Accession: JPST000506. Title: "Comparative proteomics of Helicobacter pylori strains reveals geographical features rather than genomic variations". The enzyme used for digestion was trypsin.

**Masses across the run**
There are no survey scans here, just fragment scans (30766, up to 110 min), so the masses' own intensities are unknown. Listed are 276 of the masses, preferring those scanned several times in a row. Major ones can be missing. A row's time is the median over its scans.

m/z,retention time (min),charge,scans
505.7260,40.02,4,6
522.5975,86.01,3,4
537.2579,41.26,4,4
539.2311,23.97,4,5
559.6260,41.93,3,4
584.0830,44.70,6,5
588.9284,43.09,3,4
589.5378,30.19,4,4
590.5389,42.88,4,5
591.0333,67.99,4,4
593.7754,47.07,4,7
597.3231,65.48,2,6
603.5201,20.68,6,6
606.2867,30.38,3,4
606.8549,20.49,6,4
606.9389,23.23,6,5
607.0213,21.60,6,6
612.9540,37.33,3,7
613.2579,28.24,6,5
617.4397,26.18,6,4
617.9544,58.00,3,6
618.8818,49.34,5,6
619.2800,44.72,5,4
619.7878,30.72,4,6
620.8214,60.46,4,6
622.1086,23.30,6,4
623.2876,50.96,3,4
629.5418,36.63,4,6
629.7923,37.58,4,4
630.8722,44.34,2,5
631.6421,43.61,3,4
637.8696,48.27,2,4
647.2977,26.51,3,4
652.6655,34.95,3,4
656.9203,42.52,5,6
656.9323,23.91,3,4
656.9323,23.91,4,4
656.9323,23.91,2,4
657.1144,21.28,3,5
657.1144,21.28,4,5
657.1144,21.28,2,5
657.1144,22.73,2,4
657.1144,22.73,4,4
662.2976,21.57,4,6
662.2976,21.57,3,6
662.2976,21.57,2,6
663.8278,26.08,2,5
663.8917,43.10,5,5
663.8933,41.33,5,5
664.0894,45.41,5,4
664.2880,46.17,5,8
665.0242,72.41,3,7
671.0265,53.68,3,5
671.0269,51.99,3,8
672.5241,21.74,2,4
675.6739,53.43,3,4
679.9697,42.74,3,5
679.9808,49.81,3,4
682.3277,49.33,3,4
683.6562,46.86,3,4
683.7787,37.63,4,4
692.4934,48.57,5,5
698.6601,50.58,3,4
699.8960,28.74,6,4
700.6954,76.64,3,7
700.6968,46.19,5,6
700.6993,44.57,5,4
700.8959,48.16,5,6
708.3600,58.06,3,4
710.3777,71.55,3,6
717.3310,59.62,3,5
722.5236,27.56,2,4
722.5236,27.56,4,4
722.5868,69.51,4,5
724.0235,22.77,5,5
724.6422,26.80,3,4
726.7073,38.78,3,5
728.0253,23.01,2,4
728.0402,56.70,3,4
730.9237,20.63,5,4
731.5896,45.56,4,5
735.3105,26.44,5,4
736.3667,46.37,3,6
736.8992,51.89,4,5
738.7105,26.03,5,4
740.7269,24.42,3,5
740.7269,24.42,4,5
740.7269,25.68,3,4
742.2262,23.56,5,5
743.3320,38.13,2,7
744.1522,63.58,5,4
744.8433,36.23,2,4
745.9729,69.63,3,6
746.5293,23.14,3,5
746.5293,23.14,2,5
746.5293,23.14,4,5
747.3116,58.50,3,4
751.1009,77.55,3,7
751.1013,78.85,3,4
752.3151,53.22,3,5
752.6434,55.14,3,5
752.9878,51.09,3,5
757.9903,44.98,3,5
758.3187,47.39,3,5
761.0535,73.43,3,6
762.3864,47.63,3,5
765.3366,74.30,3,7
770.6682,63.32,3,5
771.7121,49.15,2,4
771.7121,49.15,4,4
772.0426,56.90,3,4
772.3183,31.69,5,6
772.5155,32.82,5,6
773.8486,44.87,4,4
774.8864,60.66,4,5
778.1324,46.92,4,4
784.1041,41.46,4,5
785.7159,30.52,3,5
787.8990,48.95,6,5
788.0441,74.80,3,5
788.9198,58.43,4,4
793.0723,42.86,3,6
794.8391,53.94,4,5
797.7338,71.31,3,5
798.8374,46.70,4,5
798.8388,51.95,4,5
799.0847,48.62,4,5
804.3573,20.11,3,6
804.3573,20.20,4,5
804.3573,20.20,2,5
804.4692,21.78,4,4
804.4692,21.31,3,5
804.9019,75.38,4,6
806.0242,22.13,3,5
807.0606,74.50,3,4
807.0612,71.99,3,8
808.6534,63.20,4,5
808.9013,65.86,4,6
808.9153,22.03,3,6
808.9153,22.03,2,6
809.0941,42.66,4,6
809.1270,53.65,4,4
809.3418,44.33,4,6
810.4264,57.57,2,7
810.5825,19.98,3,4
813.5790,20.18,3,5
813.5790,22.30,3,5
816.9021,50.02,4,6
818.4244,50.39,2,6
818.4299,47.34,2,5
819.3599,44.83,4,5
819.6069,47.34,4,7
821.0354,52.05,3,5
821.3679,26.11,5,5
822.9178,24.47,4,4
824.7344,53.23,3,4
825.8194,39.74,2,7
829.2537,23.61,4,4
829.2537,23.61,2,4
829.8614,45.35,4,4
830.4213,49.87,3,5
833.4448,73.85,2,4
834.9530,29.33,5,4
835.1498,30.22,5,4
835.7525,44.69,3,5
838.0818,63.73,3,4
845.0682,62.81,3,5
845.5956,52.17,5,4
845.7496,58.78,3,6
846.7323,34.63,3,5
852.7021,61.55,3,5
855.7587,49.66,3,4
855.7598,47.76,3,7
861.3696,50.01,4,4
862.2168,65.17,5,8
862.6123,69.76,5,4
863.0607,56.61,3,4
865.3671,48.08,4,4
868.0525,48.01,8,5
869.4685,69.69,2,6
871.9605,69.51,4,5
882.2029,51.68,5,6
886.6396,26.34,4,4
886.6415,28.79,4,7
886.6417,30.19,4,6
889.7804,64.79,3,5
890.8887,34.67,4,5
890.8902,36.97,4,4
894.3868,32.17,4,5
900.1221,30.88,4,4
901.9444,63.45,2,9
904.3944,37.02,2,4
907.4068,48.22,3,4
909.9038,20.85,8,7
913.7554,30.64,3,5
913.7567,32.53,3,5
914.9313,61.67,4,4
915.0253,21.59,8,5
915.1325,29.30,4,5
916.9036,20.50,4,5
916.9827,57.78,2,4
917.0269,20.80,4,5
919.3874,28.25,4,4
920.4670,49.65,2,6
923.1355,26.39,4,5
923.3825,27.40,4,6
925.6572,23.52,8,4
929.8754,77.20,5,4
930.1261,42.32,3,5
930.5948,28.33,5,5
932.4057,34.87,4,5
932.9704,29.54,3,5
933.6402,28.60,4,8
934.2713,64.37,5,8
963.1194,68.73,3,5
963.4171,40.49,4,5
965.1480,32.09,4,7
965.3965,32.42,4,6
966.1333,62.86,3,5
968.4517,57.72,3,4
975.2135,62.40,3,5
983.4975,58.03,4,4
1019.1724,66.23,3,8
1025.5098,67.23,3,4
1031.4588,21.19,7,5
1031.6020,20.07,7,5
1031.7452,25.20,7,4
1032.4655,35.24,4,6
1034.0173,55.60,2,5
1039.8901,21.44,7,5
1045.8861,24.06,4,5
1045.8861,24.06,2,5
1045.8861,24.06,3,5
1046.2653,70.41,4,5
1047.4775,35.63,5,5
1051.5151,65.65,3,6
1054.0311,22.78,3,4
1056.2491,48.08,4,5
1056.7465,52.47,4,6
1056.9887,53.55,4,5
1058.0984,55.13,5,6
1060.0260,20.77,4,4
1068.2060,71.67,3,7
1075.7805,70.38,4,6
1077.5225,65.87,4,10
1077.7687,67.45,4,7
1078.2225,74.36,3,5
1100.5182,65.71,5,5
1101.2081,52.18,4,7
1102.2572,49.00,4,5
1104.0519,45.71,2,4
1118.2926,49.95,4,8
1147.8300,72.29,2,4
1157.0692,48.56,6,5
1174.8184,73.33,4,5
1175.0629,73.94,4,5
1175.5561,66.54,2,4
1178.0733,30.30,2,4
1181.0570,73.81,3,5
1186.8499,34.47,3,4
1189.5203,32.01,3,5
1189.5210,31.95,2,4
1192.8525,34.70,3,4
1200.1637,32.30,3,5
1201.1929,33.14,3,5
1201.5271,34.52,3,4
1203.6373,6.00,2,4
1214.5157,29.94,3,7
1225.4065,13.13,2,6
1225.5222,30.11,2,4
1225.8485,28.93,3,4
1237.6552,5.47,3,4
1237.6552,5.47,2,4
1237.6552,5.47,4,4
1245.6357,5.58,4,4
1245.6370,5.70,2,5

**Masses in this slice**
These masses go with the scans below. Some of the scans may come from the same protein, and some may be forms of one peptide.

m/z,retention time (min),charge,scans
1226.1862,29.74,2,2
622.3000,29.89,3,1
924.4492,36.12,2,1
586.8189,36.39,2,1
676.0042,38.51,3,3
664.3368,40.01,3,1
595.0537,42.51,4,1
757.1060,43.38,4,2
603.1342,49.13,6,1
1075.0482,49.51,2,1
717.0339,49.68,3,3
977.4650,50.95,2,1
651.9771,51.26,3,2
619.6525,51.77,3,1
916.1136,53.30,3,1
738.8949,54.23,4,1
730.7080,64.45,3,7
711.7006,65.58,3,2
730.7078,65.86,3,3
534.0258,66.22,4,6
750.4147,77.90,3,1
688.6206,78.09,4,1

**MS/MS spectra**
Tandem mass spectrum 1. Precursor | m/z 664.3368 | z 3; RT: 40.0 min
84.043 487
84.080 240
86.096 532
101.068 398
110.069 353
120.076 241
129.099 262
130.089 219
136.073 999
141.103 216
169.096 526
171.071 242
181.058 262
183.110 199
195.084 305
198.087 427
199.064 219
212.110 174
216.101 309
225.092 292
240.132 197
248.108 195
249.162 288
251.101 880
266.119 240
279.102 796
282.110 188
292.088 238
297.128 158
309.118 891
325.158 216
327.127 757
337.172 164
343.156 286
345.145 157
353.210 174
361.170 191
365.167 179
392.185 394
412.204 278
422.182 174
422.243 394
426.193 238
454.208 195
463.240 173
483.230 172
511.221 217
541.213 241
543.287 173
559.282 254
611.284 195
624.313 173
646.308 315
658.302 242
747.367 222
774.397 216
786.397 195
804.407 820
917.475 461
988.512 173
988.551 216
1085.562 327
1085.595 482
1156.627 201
Match: ESQVDYLAPAIGTSHGAFK, probability 99%
Protein: Fructose-bisphosphate aldolase (fba, P56109)
Matched peaks:
183.110: y(3)++
422.243: y(4)
559.282: y(5)
646.308: y(6)
747.367: y(7)
804.407: y(8)
917.475: y(9)
988.512: y(10)
1085.562: y(11)
543.287: y(11)++
1156.627: y(12)
774.397: y(15)++
345.145: b(3)
129.099: y(1)-H2O
130.089: y(1)-NH3
786.397: y(8)-H2O
199.064: b(2)-H2O
327.127: b(3)-H2O
426.193: b(4)-H2O
541.213: b(5)-H2O
658.302: parent-H2O+++
240.132: int. APA
266.119: int. HGA
343.156: int. QVD
353.210: int. LAPA
84.043: E-H2O immonium
84.080: K-NH3 immonium
86.096: L/I immonium
101.068: Q immonium
110.069: H immonium
136.073: Y immonium

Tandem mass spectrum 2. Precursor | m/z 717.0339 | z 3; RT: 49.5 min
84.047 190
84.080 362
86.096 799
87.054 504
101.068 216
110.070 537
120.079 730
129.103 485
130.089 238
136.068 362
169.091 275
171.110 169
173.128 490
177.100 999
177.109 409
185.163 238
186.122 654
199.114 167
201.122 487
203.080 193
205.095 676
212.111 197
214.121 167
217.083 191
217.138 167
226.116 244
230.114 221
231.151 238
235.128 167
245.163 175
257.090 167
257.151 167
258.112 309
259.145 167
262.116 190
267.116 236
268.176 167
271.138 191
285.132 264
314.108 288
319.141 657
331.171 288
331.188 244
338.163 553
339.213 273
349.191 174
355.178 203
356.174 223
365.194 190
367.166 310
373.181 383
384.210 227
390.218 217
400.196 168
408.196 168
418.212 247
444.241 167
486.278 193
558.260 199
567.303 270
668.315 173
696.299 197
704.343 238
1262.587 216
Match: GFNVIGVSIDSEQVHYAWK, probability 90%
Protein: a variant or close relative of Alkyl hydroperoxide reductase C (ahpC, P21762)
Matched peaks:
567.303: y(4)
704.343: y(5)
1262.587: y(10)
205.095: b(2)
319.141: b(3)
418.212: b(4)
129.103: y(1)-H2O
130.089: y(1)-NH3
400.196: b(4)-H2O
177.100: a(2)
390.218: a(4)
365.194: int. QVH
84.047: E-H2O immonium
84.080: K-NH3 immonium
86.096: L/I immonium
87.054: N immonium
101.068: Q immonium
110.070: H immonium
120.079: F immonium

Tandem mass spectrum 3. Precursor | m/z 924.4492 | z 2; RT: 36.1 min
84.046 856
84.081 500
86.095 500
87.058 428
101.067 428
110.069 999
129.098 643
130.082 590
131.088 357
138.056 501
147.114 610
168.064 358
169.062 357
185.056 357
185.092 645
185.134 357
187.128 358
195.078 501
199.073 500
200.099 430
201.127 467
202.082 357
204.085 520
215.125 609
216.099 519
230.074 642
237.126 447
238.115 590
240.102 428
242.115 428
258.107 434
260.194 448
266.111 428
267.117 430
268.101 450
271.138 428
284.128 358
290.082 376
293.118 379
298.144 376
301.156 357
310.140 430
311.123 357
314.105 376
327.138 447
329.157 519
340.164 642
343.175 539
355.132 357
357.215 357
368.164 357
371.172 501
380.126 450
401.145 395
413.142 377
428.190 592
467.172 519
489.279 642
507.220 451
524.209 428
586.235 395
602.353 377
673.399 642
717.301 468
Match: [-17.0265]-QTASNTDSSTAQAIDNLK, probability 90%
Protein: Outer membrane protein/porin (hopA, A0A238GTL0)
Matched peaks:
147.114: y(1)
260.194: y(2)
489.279: y(4)
602.353: y(5)
673.399: y(6)
284.128: b(3)
371.172: b(4)
586.235: b(6)
130.082: y(1)-NH3
357.215: y(3)-NH3
195.078: b(2)-H2O
266.111: b(3)-H2O
467.172: b(5)-H2O
84.046: a(1)
185.092: a(2)
271.138: int. AQA
301.156: int. TAQ
84.081: K-NH3 immonium
86.095: L/I immonium
87.058: N immonium

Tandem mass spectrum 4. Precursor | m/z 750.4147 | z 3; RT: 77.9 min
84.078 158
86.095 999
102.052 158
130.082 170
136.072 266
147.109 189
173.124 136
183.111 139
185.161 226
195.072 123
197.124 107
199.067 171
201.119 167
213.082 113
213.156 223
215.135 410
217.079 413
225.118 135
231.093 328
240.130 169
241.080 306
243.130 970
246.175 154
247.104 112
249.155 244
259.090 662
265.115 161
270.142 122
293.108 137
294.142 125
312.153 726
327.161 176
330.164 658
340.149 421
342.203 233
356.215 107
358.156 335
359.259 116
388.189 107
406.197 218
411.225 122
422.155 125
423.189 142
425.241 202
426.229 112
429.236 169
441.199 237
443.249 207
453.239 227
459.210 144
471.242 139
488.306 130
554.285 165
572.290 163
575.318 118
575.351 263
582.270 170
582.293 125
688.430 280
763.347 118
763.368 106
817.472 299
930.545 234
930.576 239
Match: EEVLEYIGSLSVLELSELVK, probability 99%
Protein: Large ribosomal subunit protein bL12 (rplL, P55834)
Matched peaks:
147.109: y(1)
246.175: y(2)
359.259: y(3)
488.306: y(4)
575.351: y(5)
688.430: y(6)
817.472: y(7)
930.545: y(8)
259.090: b(2)
358.156: b(3)
471.242: b(4)
763.347: b(6)
130.082: y(1)-NH3
241.080: b(2)-H2O
340.149: b(3)-H2O
453.239: b(4)-H2O
582.270: b(5)-H2O
102.052: a(1)
231.093: a(2)
330.164: a(3)
443.249: a(4)
173.124: int. SL-CO
183.111: int. SL-H2O
185.161: int. VL-CO
199.067: int. SE-H2O
201.119: int. SL
213.156: int. VL
215.135: int. LE-CO
217.079: int. SE
225.118: int. LE-H2O
243.130: int. LE
265.115: int. EY-CO
293.108: int. EY
342.203: int. EVL
356.215: int. LEL
388.189: int. LEY-H2O
406.197: int. LEY
429.236: int. SVLE
459.210: int. ELSE
84.078: K-NH3 immonium
86.095: L/I immonium

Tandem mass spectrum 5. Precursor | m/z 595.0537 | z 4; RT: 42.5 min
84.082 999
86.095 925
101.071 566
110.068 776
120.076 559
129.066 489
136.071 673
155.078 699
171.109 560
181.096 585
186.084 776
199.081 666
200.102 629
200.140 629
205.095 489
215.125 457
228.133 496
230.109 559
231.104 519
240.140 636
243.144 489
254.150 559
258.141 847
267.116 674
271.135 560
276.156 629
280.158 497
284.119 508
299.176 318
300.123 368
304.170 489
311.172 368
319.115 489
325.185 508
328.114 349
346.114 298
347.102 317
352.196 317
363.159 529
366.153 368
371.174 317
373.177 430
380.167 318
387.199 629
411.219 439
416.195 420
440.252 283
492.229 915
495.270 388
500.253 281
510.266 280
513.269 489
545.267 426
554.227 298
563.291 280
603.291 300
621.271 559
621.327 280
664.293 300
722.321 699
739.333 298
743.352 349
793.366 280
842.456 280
Match: FGVSATPTVVAGAAVAGGATAESEEK, probability 90%
Protein: a variant or close relative of Large ribosomal subunit protein bL12 (rplL, P55834)
Matched peaks:
276.156: y(2)
492.229: y(4)
621.271: y(5)
793.366: y(7)
205.095: b(2)
304.170: b(3)
563.291: b(6)
258.141: y(2)-H2O
387.199: y(3)-H2O
373.177: b(4)-H2O
545.267: b(6)-H2O
743.352: b(8)-H2O
842.456: b(9)-H2O
186.084: int. AGG
200.102: int. AGA
228.133: int. VAG
271.135: int. AGAA
299.176: int. VAGA
84.082: K-NH3 immonium

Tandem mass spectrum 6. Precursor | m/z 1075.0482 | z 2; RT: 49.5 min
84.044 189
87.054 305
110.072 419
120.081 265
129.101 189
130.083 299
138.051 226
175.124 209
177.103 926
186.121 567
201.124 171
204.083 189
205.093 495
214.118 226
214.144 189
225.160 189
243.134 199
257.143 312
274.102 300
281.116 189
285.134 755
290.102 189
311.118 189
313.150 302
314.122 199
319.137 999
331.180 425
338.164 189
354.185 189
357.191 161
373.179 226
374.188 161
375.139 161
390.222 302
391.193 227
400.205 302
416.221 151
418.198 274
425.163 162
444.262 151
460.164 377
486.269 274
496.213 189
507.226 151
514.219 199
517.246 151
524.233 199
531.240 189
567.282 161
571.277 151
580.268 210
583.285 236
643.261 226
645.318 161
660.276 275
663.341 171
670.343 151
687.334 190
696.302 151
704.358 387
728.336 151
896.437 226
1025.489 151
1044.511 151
The same neutral mass as scan 2, in a different charge state and at about the same time. The peaks in common include that scan's b(2), b(3) and y(5).
Match: GFNVIGVSIDSEQVHYAWK, probability 90%
Protein: a variant or close relative of Alkyl hydroperoxide reductase C (ahpC, P21762)
Matched peaks:
567.282: y(4)
704.358: y(5)
205.093: b(2)
319.137: b(3)
418.198: b(4)
129.101: y(1)-H2O
130.083: y(1)-NH3
687.334: y(5)-NH3
571.277: b(6)-NH3
670.343: b(7)-NH3
177.103: a(2)
460.164: int. DSEQ
84.044: E-H2O immonium
87.054: N immonium
110.072: H immonium
120.081: F immonium

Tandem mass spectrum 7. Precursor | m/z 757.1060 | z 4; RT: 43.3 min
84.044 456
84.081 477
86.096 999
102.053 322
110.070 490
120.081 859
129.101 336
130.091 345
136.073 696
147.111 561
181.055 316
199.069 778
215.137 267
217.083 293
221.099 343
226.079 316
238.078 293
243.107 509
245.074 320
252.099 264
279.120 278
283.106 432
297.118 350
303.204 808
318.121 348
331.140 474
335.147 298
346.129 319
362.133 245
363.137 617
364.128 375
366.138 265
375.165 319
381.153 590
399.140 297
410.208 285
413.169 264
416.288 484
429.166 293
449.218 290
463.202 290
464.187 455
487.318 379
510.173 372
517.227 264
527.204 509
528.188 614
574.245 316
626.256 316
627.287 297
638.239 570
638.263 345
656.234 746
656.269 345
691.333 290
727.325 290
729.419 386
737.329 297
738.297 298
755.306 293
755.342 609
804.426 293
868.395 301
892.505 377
Match: ENHM[+15.9949]QVLLEGNTDEFGSSEYNQALGVK, probability 90%
Protein: Outer membrane protein Omp18 (HK440_06255, A0A2T6R3Y4)
Matched peaks:
147.111: y(1)
303.204: y(3)
416.288: y(4)
487.318: y(5)
729.419: y(7)
892.505: y(8)
381.153: b(3)
528.188: b(4)
656.234: b(5)
755.306: b(6)
868.395: b(7)
129.101: y(1)-H2O
130.091: y(1)-NH3
691.333: y(13)-H2O++
226.079: b(2)-H2O
363.137: b(3)-H2O
364.128: b(3)-NH3
464.187: b(4)-CH4SO
510.173: b(4)-H2O
638.239: b(5)-H2O
737.329: b(6)-H2O
738.297: b(6)-NH3
102.053: a(1)
727.325: a(6)
199.069: int. TD-H2O
217.083: int. TD
243.107: int. NQ
245.074: int. DE
375.165: int. M[+15.9949]QV
399.140: int. NHM[+15.9949]
527.204: int. NHM[+15.9949]Q
84.044: E-H2O immonium
84.081: K-NH3 immonium
86.096: L/I immonium
110.070: H immonium
120.081: F immonium
136.073: Y immonium

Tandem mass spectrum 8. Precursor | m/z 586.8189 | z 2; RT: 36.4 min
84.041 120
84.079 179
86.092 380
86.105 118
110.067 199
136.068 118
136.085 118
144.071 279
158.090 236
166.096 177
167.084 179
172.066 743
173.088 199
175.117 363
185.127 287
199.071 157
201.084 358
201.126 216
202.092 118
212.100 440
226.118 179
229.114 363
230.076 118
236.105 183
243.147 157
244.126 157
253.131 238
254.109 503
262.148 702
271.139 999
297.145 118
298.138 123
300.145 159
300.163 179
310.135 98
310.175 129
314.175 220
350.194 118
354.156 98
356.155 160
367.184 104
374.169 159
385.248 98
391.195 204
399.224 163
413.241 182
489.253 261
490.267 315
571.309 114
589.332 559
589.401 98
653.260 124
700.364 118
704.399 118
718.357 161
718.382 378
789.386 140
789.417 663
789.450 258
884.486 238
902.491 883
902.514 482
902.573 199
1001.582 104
Match: NGVLAEVVESR, probability 99%
Protein: a variant or close relative of Aminopeptidase HP_1037 (HP_1037, O25681)
Matched peaks:
175.117: y(1)
262.148: y(2)
391.195: y(3)
490.267: y(4)
589.332: y(5)
718.382: y(6)
789.417: y(7)
902.491: y(8)
1001.582: y(9)
172.066: b(2)
271.139: b(3)
158.090: y(1)-NH3
374.169: y(3)-NH3
571.309: y(5)-H2O
700.364: y(6)-H2O
884.486: y(8)-H2O
253.131: b(3)-H2O
254.109: b(3)-NH3
367.184: b(4)-NH3
144.071: a(2)
243.147: a(3)
185.127: int. LA
201.084: int. AE
201.126: int. EV-CO
229.114: int. EV
314.175: int. LAE
399.224: int. AEVV
413.241: int. VLAE

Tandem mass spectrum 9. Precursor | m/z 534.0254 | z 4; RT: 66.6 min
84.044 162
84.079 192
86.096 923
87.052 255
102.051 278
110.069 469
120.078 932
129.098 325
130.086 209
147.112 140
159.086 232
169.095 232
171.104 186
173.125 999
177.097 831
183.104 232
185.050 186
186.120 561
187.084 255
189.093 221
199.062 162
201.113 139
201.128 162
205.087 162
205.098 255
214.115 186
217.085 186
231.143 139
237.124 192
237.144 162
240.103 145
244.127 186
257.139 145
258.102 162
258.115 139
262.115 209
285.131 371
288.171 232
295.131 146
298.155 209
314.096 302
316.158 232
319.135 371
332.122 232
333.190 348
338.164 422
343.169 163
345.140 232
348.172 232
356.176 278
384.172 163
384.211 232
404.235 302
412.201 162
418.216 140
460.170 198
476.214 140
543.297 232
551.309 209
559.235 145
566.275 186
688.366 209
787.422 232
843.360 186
Match: GFNVIGVSIDSEQVHFAWK, probability 99%
Protein: Alkyl hydroperoxide reductase C (ahpC, P21762)
Matched peaks:
147.112: y(1)
333.190: y(2)
404.235: y(3)
551.309: y(4)
688.366: y(5)
787.422: y(6)
566.275: y(9)++
205.098: b(2)
319.135: b(3)
418.216: b(4)
130.086: y(1)-NH3
316.158: y(2)-NH3
187.084: b(2)-H2O
177.097: a(2)
244.127: int. GVS
345.140: int. SEQ
356.176: int. HFA
460.170: int. DSEQ
84.044: E-H2O immonium
84.079: K-NH3 immonium
86.096: L/I immonium
87.052: N immonium
110.069: H immonium
120.078: F immonium

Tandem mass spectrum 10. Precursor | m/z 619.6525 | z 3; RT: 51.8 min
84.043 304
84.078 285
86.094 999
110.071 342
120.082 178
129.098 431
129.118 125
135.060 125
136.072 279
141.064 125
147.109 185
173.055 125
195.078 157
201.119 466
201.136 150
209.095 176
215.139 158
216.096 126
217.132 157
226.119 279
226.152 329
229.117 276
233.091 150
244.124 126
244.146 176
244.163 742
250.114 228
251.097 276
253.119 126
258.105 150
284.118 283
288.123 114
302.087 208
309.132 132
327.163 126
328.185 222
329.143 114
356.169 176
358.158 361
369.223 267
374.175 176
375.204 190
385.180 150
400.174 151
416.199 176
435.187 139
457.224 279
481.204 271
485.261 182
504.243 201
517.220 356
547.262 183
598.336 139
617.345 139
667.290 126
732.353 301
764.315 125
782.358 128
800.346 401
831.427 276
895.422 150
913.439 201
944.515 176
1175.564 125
Match: N[+0.9840]GDKTPDAILVDIEMPK, probability 98%
Protein: a variant or close relative of Sensor histidine kinase CheAY (cheAY, O25153)
Matched peaks:
147.109: y(1)
244.163: y(2)
375.204: y(3)
504.243: y(4)
617.345: y(5)
732.353: y(6)
831.427: y(7)
944.515: y(8)
173.055: b(2)
517.220: b(5)
800.346: b(8)
913.439: b(9)
457.224: b(9)++
129.098: y(1)-H2O
226.152: y(2)-H2O
244.124: y(4)-NH3++
358.158: y(6)-NH3++
250.114: b(5)-H2O++
782.358: b(8)-H2O
895.422: b(9)-H2O
284.118: int. PDA
328.185: int. LVD
374.175: int. IEM
84.043: E-H2O immonium
84.078: K-NH3 immonium
86.094: L/I immonium

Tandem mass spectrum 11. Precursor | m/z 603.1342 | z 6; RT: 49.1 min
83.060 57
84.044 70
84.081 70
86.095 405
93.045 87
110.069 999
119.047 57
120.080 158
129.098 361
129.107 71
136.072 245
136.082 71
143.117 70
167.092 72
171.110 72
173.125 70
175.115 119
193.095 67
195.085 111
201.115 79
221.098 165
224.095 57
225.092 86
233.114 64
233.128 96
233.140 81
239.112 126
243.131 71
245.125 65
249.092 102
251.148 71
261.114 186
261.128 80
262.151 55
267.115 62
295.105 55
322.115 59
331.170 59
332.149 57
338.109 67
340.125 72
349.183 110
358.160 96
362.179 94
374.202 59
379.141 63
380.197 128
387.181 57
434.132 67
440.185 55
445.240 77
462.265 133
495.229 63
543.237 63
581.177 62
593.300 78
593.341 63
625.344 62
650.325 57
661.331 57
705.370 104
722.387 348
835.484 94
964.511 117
Match: GVISDHGYGQYFTHSTGHGIGLDIHELPYISSR, probability 90%
Protein: a variant or close relative of Aminopeptidase HP_1037 (HP_1037, O25681)
Matched peaks:
175.115: y(1)
262.151: y(2)
349.183: y(3)
462.265: y(4)
625.344: y(5)
722.387: y(6)
835.484: y(7)
964.511: y(8)
245.125: y(2)-NH3
331.170: y(3)-H2O
332.149: y(3)-NH3
445.240: y(4)-NH3
705.370: y(6)-NH3
129.098: a(2)
143.117: int. GI-CO
167.092: int. HG-CO
171.110: int. GI
195.085: int. HG
233.128: int. PY-CO
239.112: int. TH
243.131: int. EL
251.148: int. IH
261.128: int. PY
322.115: int. SDH-H2O
340.125: int. SDH
362.179: int. IHE-H2O
374.202: int. LPY
380.197: int. IHE
84.044: E-H2O immonium
86.095: L/I immonium
110.069: H immonium
120.080: F immonium

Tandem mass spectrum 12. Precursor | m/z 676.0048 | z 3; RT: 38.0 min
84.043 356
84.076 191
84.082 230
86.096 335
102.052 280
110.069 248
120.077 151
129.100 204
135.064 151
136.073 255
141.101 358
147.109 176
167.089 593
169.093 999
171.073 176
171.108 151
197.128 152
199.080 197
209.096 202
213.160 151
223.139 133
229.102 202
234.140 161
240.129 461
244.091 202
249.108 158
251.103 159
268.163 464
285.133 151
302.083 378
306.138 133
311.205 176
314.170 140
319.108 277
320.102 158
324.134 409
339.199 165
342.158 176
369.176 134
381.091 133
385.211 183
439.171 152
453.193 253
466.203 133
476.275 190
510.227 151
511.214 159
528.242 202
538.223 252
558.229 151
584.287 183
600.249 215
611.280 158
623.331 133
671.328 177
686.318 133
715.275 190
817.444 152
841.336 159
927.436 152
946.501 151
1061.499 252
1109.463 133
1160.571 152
Match: APAVLGNNEVDEH[+57.0215]FELSK, probability 55%; alternatively APAVLGNNEVDE[+57.0215]HFELSK, probability 10%; alternatively APAVLGNNEVD[+57.0215]EHFELSK, probability 10%; alternatively something else, probability 25%
Localization is not certain.
Protein: Alkyl hydroperoxide reductase C (ahpC, P21762), if the peptide is right
Matched peaks (first sequence):
147.109: y(1)
234.140: y(2)
476.275: y(4)
817.444: y(6)
1061.499: y(8)
1160.571: y(9)
169.093: b(2)
240.129: b(3)
339.199: b(4)
623.331: b(7)
129.100: y(1)-H2O
141.101: a(2)
311.205: a(4)
268.163: int. PAV
538.223: int. VDEH[+57.0215]
84.043: E-H2O immonium
84.082: K-NH3 immonium
86.096: L/I immonium
102.052: E immonium
110.069: H immonium
120.077: F immonium

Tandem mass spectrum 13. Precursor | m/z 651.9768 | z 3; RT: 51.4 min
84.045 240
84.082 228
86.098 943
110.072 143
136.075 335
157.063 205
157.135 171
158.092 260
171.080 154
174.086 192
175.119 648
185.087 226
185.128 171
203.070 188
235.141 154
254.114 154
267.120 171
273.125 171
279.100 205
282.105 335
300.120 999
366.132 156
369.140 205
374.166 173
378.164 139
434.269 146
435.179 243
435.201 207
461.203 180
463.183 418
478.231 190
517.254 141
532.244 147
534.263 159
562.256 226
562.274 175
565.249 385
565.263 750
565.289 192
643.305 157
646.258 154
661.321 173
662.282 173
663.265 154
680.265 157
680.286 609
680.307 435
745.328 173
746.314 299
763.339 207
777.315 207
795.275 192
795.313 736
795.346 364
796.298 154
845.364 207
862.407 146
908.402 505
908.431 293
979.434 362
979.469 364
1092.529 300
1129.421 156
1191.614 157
Match: NSPSDYVVLAIDDSSTDR, probability 99%
Protein: a variant or close relative of Sensor histidine kinase CheAY (cheAY, O25153)
Matched peaks:
175.119: y(1)
478.231: y(4)
565.263: y(5)
680.286: y(6)
795.313: y(7)
908.402: y(8)
979.434: y(9)
1092.529: y(10)
1191.614: y(11)
763.339: b(7)
862.407: b(8)
158.092: y(1)-NH3
273.125: y(2)-NH3
374.166: y(3)-NH3
461.203: y(4)-NH3
662.282: y(6)-H2O
663.265: y(6)-NH3
777.315: y(7)-H2O
282.105: b(3)-NH3
369.140: b(4)-NH3
646.258: b(6)-H2O
745.328: b(7)-H2O
746.314: b(7)-NH3
845.364: b(8)-NH3
174.086: a(2)
157.135: int. LA-CO
185.128: int. LA
203.070: int. SD
279.100: int. DY
300.120: int. PSD
366.132: int. SDY
378.164: int. DYV
463.183: int. PSDY
562.256: int. PSDYV
661.321: int. PSDYVV
86.098: L/I immonium
136.075: Y immonium

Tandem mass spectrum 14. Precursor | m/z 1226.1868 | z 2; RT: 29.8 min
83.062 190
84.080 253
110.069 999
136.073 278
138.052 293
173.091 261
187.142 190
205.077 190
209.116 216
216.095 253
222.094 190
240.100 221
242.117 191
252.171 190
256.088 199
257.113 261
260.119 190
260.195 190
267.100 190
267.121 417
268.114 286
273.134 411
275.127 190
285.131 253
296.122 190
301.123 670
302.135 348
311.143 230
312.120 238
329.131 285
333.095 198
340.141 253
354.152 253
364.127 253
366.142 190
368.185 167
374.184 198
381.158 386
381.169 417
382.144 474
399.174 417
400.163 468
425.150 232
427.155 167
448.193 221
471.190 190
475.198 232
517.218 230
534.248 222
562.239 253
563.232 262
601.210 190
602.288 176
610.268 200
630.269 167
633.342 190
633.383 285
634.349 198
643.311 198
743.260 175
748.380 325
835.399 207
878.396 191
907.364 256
Match: none found

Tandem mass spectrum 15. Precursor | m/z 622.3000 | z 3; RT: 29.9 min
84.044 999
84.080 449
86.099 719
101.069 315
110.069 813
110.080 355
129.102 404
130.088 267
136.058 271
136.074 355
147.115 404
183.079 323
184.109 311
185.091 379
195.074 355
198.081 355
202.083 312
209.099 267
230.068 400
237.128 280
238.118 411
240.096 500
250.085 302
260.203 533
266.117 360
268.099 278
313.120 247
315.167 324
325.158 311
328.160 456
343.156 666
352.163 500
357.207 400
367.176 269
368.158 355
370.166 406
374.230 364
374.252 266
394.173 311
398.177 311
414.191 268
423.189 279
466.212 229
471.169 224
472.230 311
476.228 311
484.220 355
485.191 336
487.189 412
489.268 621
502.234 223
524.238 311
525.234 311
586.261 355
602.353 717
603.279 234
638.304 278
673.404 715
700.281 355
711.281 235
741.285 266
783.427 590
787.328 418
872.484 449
Against scan 3, the neutral mass is about 16.99 Da heavier. Recurring here: scan 3's y(1), y(4), y(5) and y(6).
Match: QTASNTDSSTAQAIDNLK, probability 99%
Protein: Outer membrane protein/porin (hopA, A0A238GTL0)
Matched peaks:
147.115: y(1)
260.203: y(2)
374.230: y(3)
489.268: y(4)
602.353: y(5)
673.404: y(6)
872.484: y(8)
502.234: b(5)
603.279: b(6)
129.102: y(1)-H2O
130.088: y(1)-NH3
357.207: y(3)-NH3
472.230: y(4)-NH3
783.427: y(7)-H2O
370.166: b(4)-H2O
484.220: b(5)-H2O
485.191: b(5)-NH3
586.261: b(6)-NH3
700.281: b(7)-H2O
787.328: b(8)-H2O
101.069: a(1)
84.044: Q-NH3 immonium
84.080: K-NH3 immonium
86.099: L/I immonium

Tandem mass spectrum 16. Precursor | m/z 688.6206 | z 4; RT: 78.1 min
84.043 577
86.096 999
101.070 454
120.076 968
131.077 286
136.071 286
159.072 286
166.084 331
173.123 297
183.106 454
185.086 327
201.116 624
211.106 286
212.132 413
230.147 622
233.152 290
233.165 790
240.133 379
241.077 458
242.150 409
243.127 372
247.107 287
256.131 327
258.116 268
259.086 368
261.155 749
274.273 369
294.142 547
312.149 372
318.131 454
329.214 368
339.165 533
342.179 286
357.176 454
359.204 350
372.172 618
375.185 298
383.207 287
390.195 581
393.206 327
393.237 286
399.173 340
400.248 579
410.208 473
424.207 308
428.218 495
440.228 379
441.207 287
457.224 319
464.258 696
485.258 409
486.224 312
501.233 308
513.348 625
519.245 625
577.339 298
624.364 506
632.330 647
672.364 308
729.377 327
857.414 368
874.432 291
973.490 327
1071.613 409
Match: FLEELNQVVSSISAVTTDLQLAVM[+15.9949]K, probability 90%
Protein: Sensor histidine kinase CheAY (cheAY, O25153)
Matched peaks:
294.142: y(2)
393.206: y(3)
464.258: y(4)
577.339: y(5)
261.155: b(2)
390.195: b(3)
519.245: b(4)
632.330: b(5)
874.432: b(7)
973.490: b(8)
230.147: y(2)-CH4SO
329.214: y(3)-CH4SO
400.248: y(4)-CH4SO
1071.613: y(10)-CH4SO
501.233: b(4)-H2O
857.414: b(7)-NH3
120.076: a(1)
233.165: a(2)
318.131: int. TTD
339.165: int. ELN-H2O
342.179: int. NQV
357.176: int. ELN
372.172: int. LEE
375.185: int. SSIS
485.258: int. LEEL
486.224: int. EELN
84.043: E-H2O immonium
86.096: L/I immonium
101.070: Q immonium

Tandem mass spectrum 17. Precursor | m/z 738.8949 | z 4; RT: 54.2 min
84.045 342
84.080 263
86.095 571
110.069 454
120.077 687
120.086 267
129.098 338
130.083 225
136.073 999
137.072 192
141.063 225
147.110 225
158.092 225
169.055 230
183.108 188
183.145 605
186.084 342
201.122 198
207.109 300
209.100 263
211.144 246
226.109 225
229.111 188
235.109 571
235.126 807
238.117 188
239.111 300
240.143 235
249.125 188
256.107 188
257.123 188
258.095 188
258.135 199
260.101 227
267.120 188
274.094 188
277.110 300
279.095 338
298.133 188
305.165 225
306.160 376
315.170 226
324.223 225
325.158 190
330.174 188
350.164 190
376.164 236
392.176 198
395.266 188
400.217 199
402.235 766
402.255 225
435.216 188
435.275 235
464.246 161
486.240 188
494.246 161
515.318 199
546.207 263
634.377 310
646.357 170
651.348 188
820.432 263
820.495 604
Match: EGVYDLSFEPILALNANASKPHALPSAK, probability 60%; alternatively something else, probability 40%
Protein: Aminopeptidase HP_1037 (HP_1037, O25681), if the peptide is right
Matched peaks:
147.110: y(1)
402.235: y(4)
515.318: y(5)
646.357: y(13)++
130.083: y(1)-NH3
201.122: y(2)-NH3
546.207: b(5)-H2O
257.123: int. ANA
306.160: int. PHA
324.223: int. PIL
392.176: int. YDL
395.266: int. PILA
84.045: E-H2O immonium
84.080: K-NH3 immonium
86.095: L/I immonium
110.069: H immonium
136.073: Y immonium

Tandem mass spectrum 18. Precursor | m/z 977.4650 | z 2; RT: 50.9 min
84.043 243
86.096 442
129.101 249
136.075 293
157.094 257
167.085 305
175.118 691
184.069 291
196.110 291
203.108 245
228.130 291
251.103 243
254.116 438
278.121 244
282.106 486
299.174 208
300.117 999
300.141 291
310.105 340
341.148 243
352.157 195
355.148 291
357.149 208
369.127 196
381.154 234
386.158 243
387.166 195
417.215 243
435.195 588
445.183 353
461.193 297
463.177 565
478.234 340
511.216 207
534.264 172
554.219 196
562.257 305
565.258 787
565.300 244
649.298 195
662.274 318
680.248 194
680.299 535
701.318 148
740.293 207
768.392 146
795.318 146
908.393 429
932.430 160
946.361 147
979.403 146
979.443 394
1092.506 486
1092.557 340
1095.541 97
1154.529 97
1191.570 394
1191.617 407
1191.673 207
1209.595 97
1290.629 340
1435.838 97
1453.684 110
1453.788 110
The same neutral mass as scan 13, in a different charge state and at about the same time. The peaks in common include scan 13's y(1), y(4), y(5), y(6), y(7), y(8), y(9) and y(10).
Match: NSPSDYVVLAIDDSSTDR, probability 99%
Protein: a variant or close relative of Sensor histidine kinase CheAY (cheAY, O25153)
Matched peaks:
175.118: y(1)
478.234: y(4)
565.258: y(5)
680.299: y(6)
795.318: y(7)
908.393: y(8)
979.443: y(9)
1092.506: y(10)
1191.570: y(11)
1290.629: y(12)
1453.684: y(13)
386.158: b(4)
461.193: y(4)-NH3
662.274: y(6)-H2O
184.069: b(2)-H2O
282.106: b(3)-NH3
369.127: b(4)-NH3
300.117: int. PSD
463.177: int. PSDY
562.257: int. PSDYV
86.096: L/I immonium
136.075: Y immonium

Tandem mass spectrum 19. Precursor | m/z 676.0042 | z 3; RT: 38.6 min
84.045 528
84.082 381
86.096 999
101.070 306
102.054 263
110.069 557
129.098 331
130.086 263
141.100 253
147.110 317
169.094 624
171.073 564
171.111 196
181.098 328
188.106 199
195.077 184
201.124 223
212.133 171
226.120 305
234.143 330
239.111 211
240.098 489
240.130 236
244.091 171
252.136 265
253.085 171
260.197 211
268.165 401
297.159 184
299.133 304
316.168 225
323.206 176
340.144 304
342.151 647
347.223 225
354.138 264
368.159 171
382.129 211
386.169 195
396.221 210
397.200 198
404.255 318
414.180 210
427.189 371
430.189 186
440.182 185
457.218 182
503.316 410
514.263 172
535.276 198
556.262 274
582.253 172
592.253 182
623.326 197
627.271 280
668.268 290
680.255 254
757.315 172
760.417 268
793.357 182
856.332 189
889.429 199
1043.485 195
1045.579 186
Match: [+57.0215]-APAVLGNNEVDEHFELSK, probability 55%; alternatively something else, probability 45%
Protein: Alkyl hydroperoxide reductase C (ahpC, P21762), if the peptide is right
Matched peaks:
147.110: y(1)
234.143: y(2)
347.223: y(3)
623.326: y(5)
760.417: y(6)
889.429: y(7)
226.120: b(2)
297.159: b(3)
396.221: b(4)
129.098: y(1)-H2O
130.086: y(1)-NH3
101.070: a(1)
268.165: int. PAV
382.129: int. DEH
414.180: int. EHF
84.045: E-H2O immonium
84.082: K-NH3 immonium
86.096: L/I immonium
102.054: E immonium
110.069: H immonium

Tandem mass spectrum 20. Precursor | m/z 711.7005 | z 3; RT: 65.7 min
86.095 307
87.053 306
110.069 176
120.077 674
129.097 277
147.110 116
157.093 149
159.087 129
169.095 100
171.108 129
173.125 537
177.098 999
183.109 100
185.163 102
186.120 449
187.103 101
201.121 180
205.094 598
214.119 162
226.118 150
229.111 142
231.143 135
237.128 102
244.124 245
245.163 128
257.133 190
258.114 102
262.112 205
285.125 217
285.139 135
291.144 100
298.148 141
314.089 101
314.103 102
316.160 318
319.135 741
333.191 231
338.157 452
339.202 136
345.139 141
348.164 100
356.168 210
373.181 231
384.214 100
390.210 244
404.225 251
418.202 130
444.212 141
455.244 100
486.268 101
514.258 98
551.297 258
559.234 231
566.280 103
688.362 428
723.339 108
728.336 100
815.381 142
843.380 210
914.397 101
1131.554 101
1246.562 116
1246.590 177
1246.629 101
The same neutral mass as scan 9, in a different charge state. Shared peaks include that scan's b(2), b(3), y(1), y(2), y(3), y(4), y(5) and y(9)++.
Match: GFNVIGVSIDSEQVHFAWK, probability 99%
Protein: Alkyl hydroperoxide reductase C (ahpC, P21762)
Matched peaks:
147.110: y(1)
333.191: y(2)
404.225: y(3)
551.297: y(4)
688.362: y(5)
1131.554: y(9)
566.280: y(9)++
1246.590: y(10)
205.094: b(2)
319.135: b(3)
418.202: b(4)
316.160: y(2)-NH3
514.258: b(5)-NH3
177.098: a(2)
291.144: a(3)
390.210: a(4)
226.118: int. GVS-H2O
244.124: int. GVS
345.139: int. SEQ
356.168: int. HFA
444.212: int. SEQV
455.244: int. VHFA
86.095: L/I immonium
87.053: N immonium
110.069: H immonium

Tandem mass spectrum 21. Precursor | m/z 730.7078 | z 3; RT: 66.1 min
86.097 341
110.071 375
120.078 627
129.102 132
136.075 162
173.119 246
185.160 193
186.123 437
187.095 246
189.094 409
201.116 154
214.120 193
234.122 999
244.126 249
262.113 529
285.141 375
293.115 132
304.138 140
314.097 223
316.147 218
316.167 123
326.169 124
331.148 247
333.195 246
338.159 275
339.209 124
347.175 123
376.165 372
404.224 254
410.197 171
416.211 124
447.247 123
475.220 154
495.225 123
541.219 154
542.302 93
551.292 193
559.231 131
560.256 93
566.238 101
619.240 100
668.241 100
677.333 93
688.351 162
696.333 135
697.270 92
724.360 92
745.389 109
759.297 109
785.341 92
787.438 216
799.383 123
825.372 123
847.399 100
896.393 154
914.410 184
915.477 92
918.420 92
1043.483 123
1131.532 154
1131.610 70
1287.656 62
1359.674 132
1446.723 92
Against scan 20, this peptide measures about 57.02 Da heavier. Shared peaks include scan 20's y(2), y(3), y(4), y(5) and y(9). Shifted by that mass: scan 20's b(2) to 262.113, b(3) to 376.165, b(4) to 475.220.
Match: [+57.0215]-GFNVIGVSIDSEQVHFAWK, probability 70%; alternatively something else, probability 30%
Protein: Alkyl hydroperoxide reductase C (ahpC, P21762), if the peptide is right
Matched peaks:
333.195: y(2)
404.224: y(3)
551.292: y(4)
688.351: y(5)
787.438: y(6)
915.477: y(7)
1131.532: y(9)
1359.674: y(11)
1446.723: y(12)
262.113: b(2)
376.165: b(3)
475.220: b(4)
129.102: y(1)-H2O
316.167: y(2)-NH3
234.122: a(2)
186.123: int. NV-CO
214.120: int. NV
244.126: int. GVS
316.147: int. SID
86.097: L/I immonium
110.071: H immonium
120.078: F immonium

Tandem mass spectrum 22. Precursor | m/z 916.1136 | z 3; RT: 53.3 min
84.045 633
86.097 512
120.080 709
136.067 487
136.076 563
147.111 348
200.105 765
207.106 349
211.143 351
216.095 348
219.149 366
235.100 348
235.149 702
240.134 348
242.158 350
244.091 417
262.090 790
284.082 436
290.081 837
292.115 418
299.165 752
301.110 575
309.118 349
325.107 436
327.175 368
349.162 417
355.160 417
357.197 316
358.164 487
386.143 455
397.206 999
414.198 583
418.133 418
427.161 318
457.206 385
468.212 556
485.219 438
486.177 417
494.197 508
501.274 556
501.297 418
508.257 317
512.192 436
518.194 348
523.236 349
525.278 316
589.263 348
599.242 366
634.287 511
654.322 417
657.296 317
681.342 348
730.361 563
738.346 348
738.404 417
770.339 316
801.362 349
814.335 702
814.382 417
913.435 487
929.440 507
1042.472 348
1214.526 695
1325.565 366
Match: VYANEGIAQVVFLQGDEVC[+57.0215]EQSYK, probability 90%
Protein: dCTP deaminase (dcd, Q9ZKD0)
Matched peaks:
147.111: y(1)
397.206: y(3)
525.278: y(4)
654.322: y(5)
814.335: y(6)
913.435: y(7)
457.206: y(7)++
1042.472: y(8)
1214.526: y(10)
634.287: b(6)
508.257: y(4)-NH3
599.242: y(10)-NH3++
1325.565: y(11)-NH3
730.361: b(7)-NH3
801.362: b(8)-NH3
929.440: b(9)-NH3
235.149: a(2)
414.198: int. NEGI
518.194: int. EVC[+57.0215]E
84.045: E-H2O immonium
86.097: L/I immonium
120.080: F immonium
136.076: Y immonium

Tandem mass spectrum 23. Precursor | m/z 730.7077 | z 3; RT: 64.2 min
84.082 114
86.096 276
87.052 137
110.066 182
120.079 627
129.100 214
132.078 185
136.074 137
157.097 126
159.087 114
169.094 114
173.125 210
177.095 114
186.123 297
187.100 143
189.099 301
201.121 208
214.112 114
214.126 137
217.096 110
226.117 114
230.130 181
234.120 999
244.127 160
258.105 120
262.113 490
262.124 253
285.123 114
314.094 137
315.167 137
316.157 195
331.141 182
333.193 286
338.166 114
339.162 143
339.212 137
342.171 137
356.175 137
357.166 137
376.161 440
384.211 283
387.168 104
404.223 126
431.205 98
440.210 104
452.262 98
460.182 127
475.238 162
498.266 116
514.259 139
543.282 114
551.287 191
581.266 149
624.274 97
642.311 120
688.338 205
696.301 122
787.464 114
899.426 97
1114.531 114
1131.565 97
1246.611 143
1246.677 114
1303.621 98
Relative to scan 20, the neutral mass is about 57.02 Da heavier. Recurring here: that scan's y(2), y(3), y(4), y(9) and y(10). Shifted by that mass: that scan's b(2) to 262.113, b(3) to 376.161.
Match: [+57.0215]-GFNVIGVSIDSEQVHFAWK, probability 75%; alternatively something else, probability 25%
Protein: Alkyl hydroperoxide reductase C (ahpC, P21762), if the peptide is right
Matched peaks:
333.193: y(2)
404.223: y(3)
551.287: y(4)
688.338: y(5)
1131.565: y(9)
1246.611: y(10)
262.113: b(2)
376.161: b(3)
475.238: b(4)
129.100: y(1)-H2O
316.157: y(2)-NH3
514.259: y(8)-NH3++
1114.531: y(9)-NH3
234.120: a(2)
226.117: int. GVS-H2O
244.127: int. GVS
356.175: int. HFA
84.082: K-NH3 immonium
86.096: L/I immonium
120.079: F immonium

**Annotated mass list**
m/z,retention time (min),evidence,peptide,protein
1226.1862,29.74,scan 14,not assigned,-
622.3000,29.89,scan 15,QTASNTDSSTAQAIDNLK,hopA
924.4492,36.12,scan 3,[-17.0265]-QTASNTDSSTAQAIDNLK,hopA
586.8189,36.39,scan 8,NGVLAEVVESR,a variant or close relative of HP_1037
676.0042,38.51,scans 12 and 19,APAVLGNNEVDEH[+57.0215]FELSK (uncertain),"ahpC, if the peptide is right"
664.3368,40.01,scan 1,ESQVDYLAPAIGTSHGAFK,fba
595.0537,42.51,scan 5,FGVSATPTVVAGAAVAGGATAESEEK,a variant or close relative of rplL
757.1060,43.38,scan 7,ENHM[+15.9949]QVLLEGNTDEFGSSEYNQALGVK,Outer membrane protein Omp18 (A0A2T6R3Y4)
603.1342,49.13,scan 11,GVISDHGYGQYFTHSTGHGIGLDIHELPYISSR,a variant or close relative of HP_1037
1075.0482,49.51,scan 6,GFNVIGVSIDSEQVHYAWK,a variant or close relative of ahpC
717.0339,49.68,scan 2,GFNVIGVSIDSEQVHYAWK,a variant or close relative of ahpC
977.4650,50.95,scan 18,NSPSDYVVLAIDDSSTDR,a variant or close relative of cheAY
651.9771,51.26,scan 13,NSPSDYVVLAIDDSSTDR,a variant or close relative of cheAY
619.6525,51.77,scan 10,N[+0.9840]GDKTPDAILVDIEMPK,a variant or close relative of cheAY
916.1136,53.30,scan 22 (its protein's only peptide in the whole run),VYANEGIAQVVFLQGDEVC[+57.0215]EQSYK,dcd (rests on one peptide)
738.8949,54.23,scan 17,EGVYDLSFEPILALNANASKPHALPSAK (uncertain),"HP_1037, if the peptide is right"
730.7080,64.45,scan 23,[+57.0215]-GFNVIGVSIDSEQVHFAWK (uncertain),"ahpC, if the peptide is right"
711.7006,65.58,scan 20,GFNVIGVSIDSEQVHFAWK,ahpC
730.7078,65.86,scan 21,[+57.0215]-GFNVIGVSIDSEQVHFAWK (uncertain),"ahpC, if the peptide is right"
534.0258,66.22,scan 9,GFNVIGVSIDSEQVHFAWK,ahpC
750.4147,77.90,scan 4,EEVLEYIGSLSVLELSELVK,rplL
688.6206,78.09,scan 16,FLEELNQVVSSISAVTTDLQLAVM[+15.9949]K,cheAY

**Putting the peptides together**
- Scans 2, 6, 9 and 20: 2 peptides of Alkyl hydroperoxide reductase C (ahpC, P21762) or of its close relatives. Scans 12, 19, 21 and 23 may belong here too.
- Scans 4 and 5: 2 peptides of Large ribosomal subunit protein bL12 (rplL, P55834) or of its close relatives.
- Scans 8 and 11: 2 peptides of Aminopeptidase HP_1037 (HP_1037, O25681) or of its close relatives. Scan 17 may belong here too.
- Scans 10, 13, 16 and 18: 3 peptides of Sensor histidine kinase CheAY (cheAY, O25153) or of its close relatives.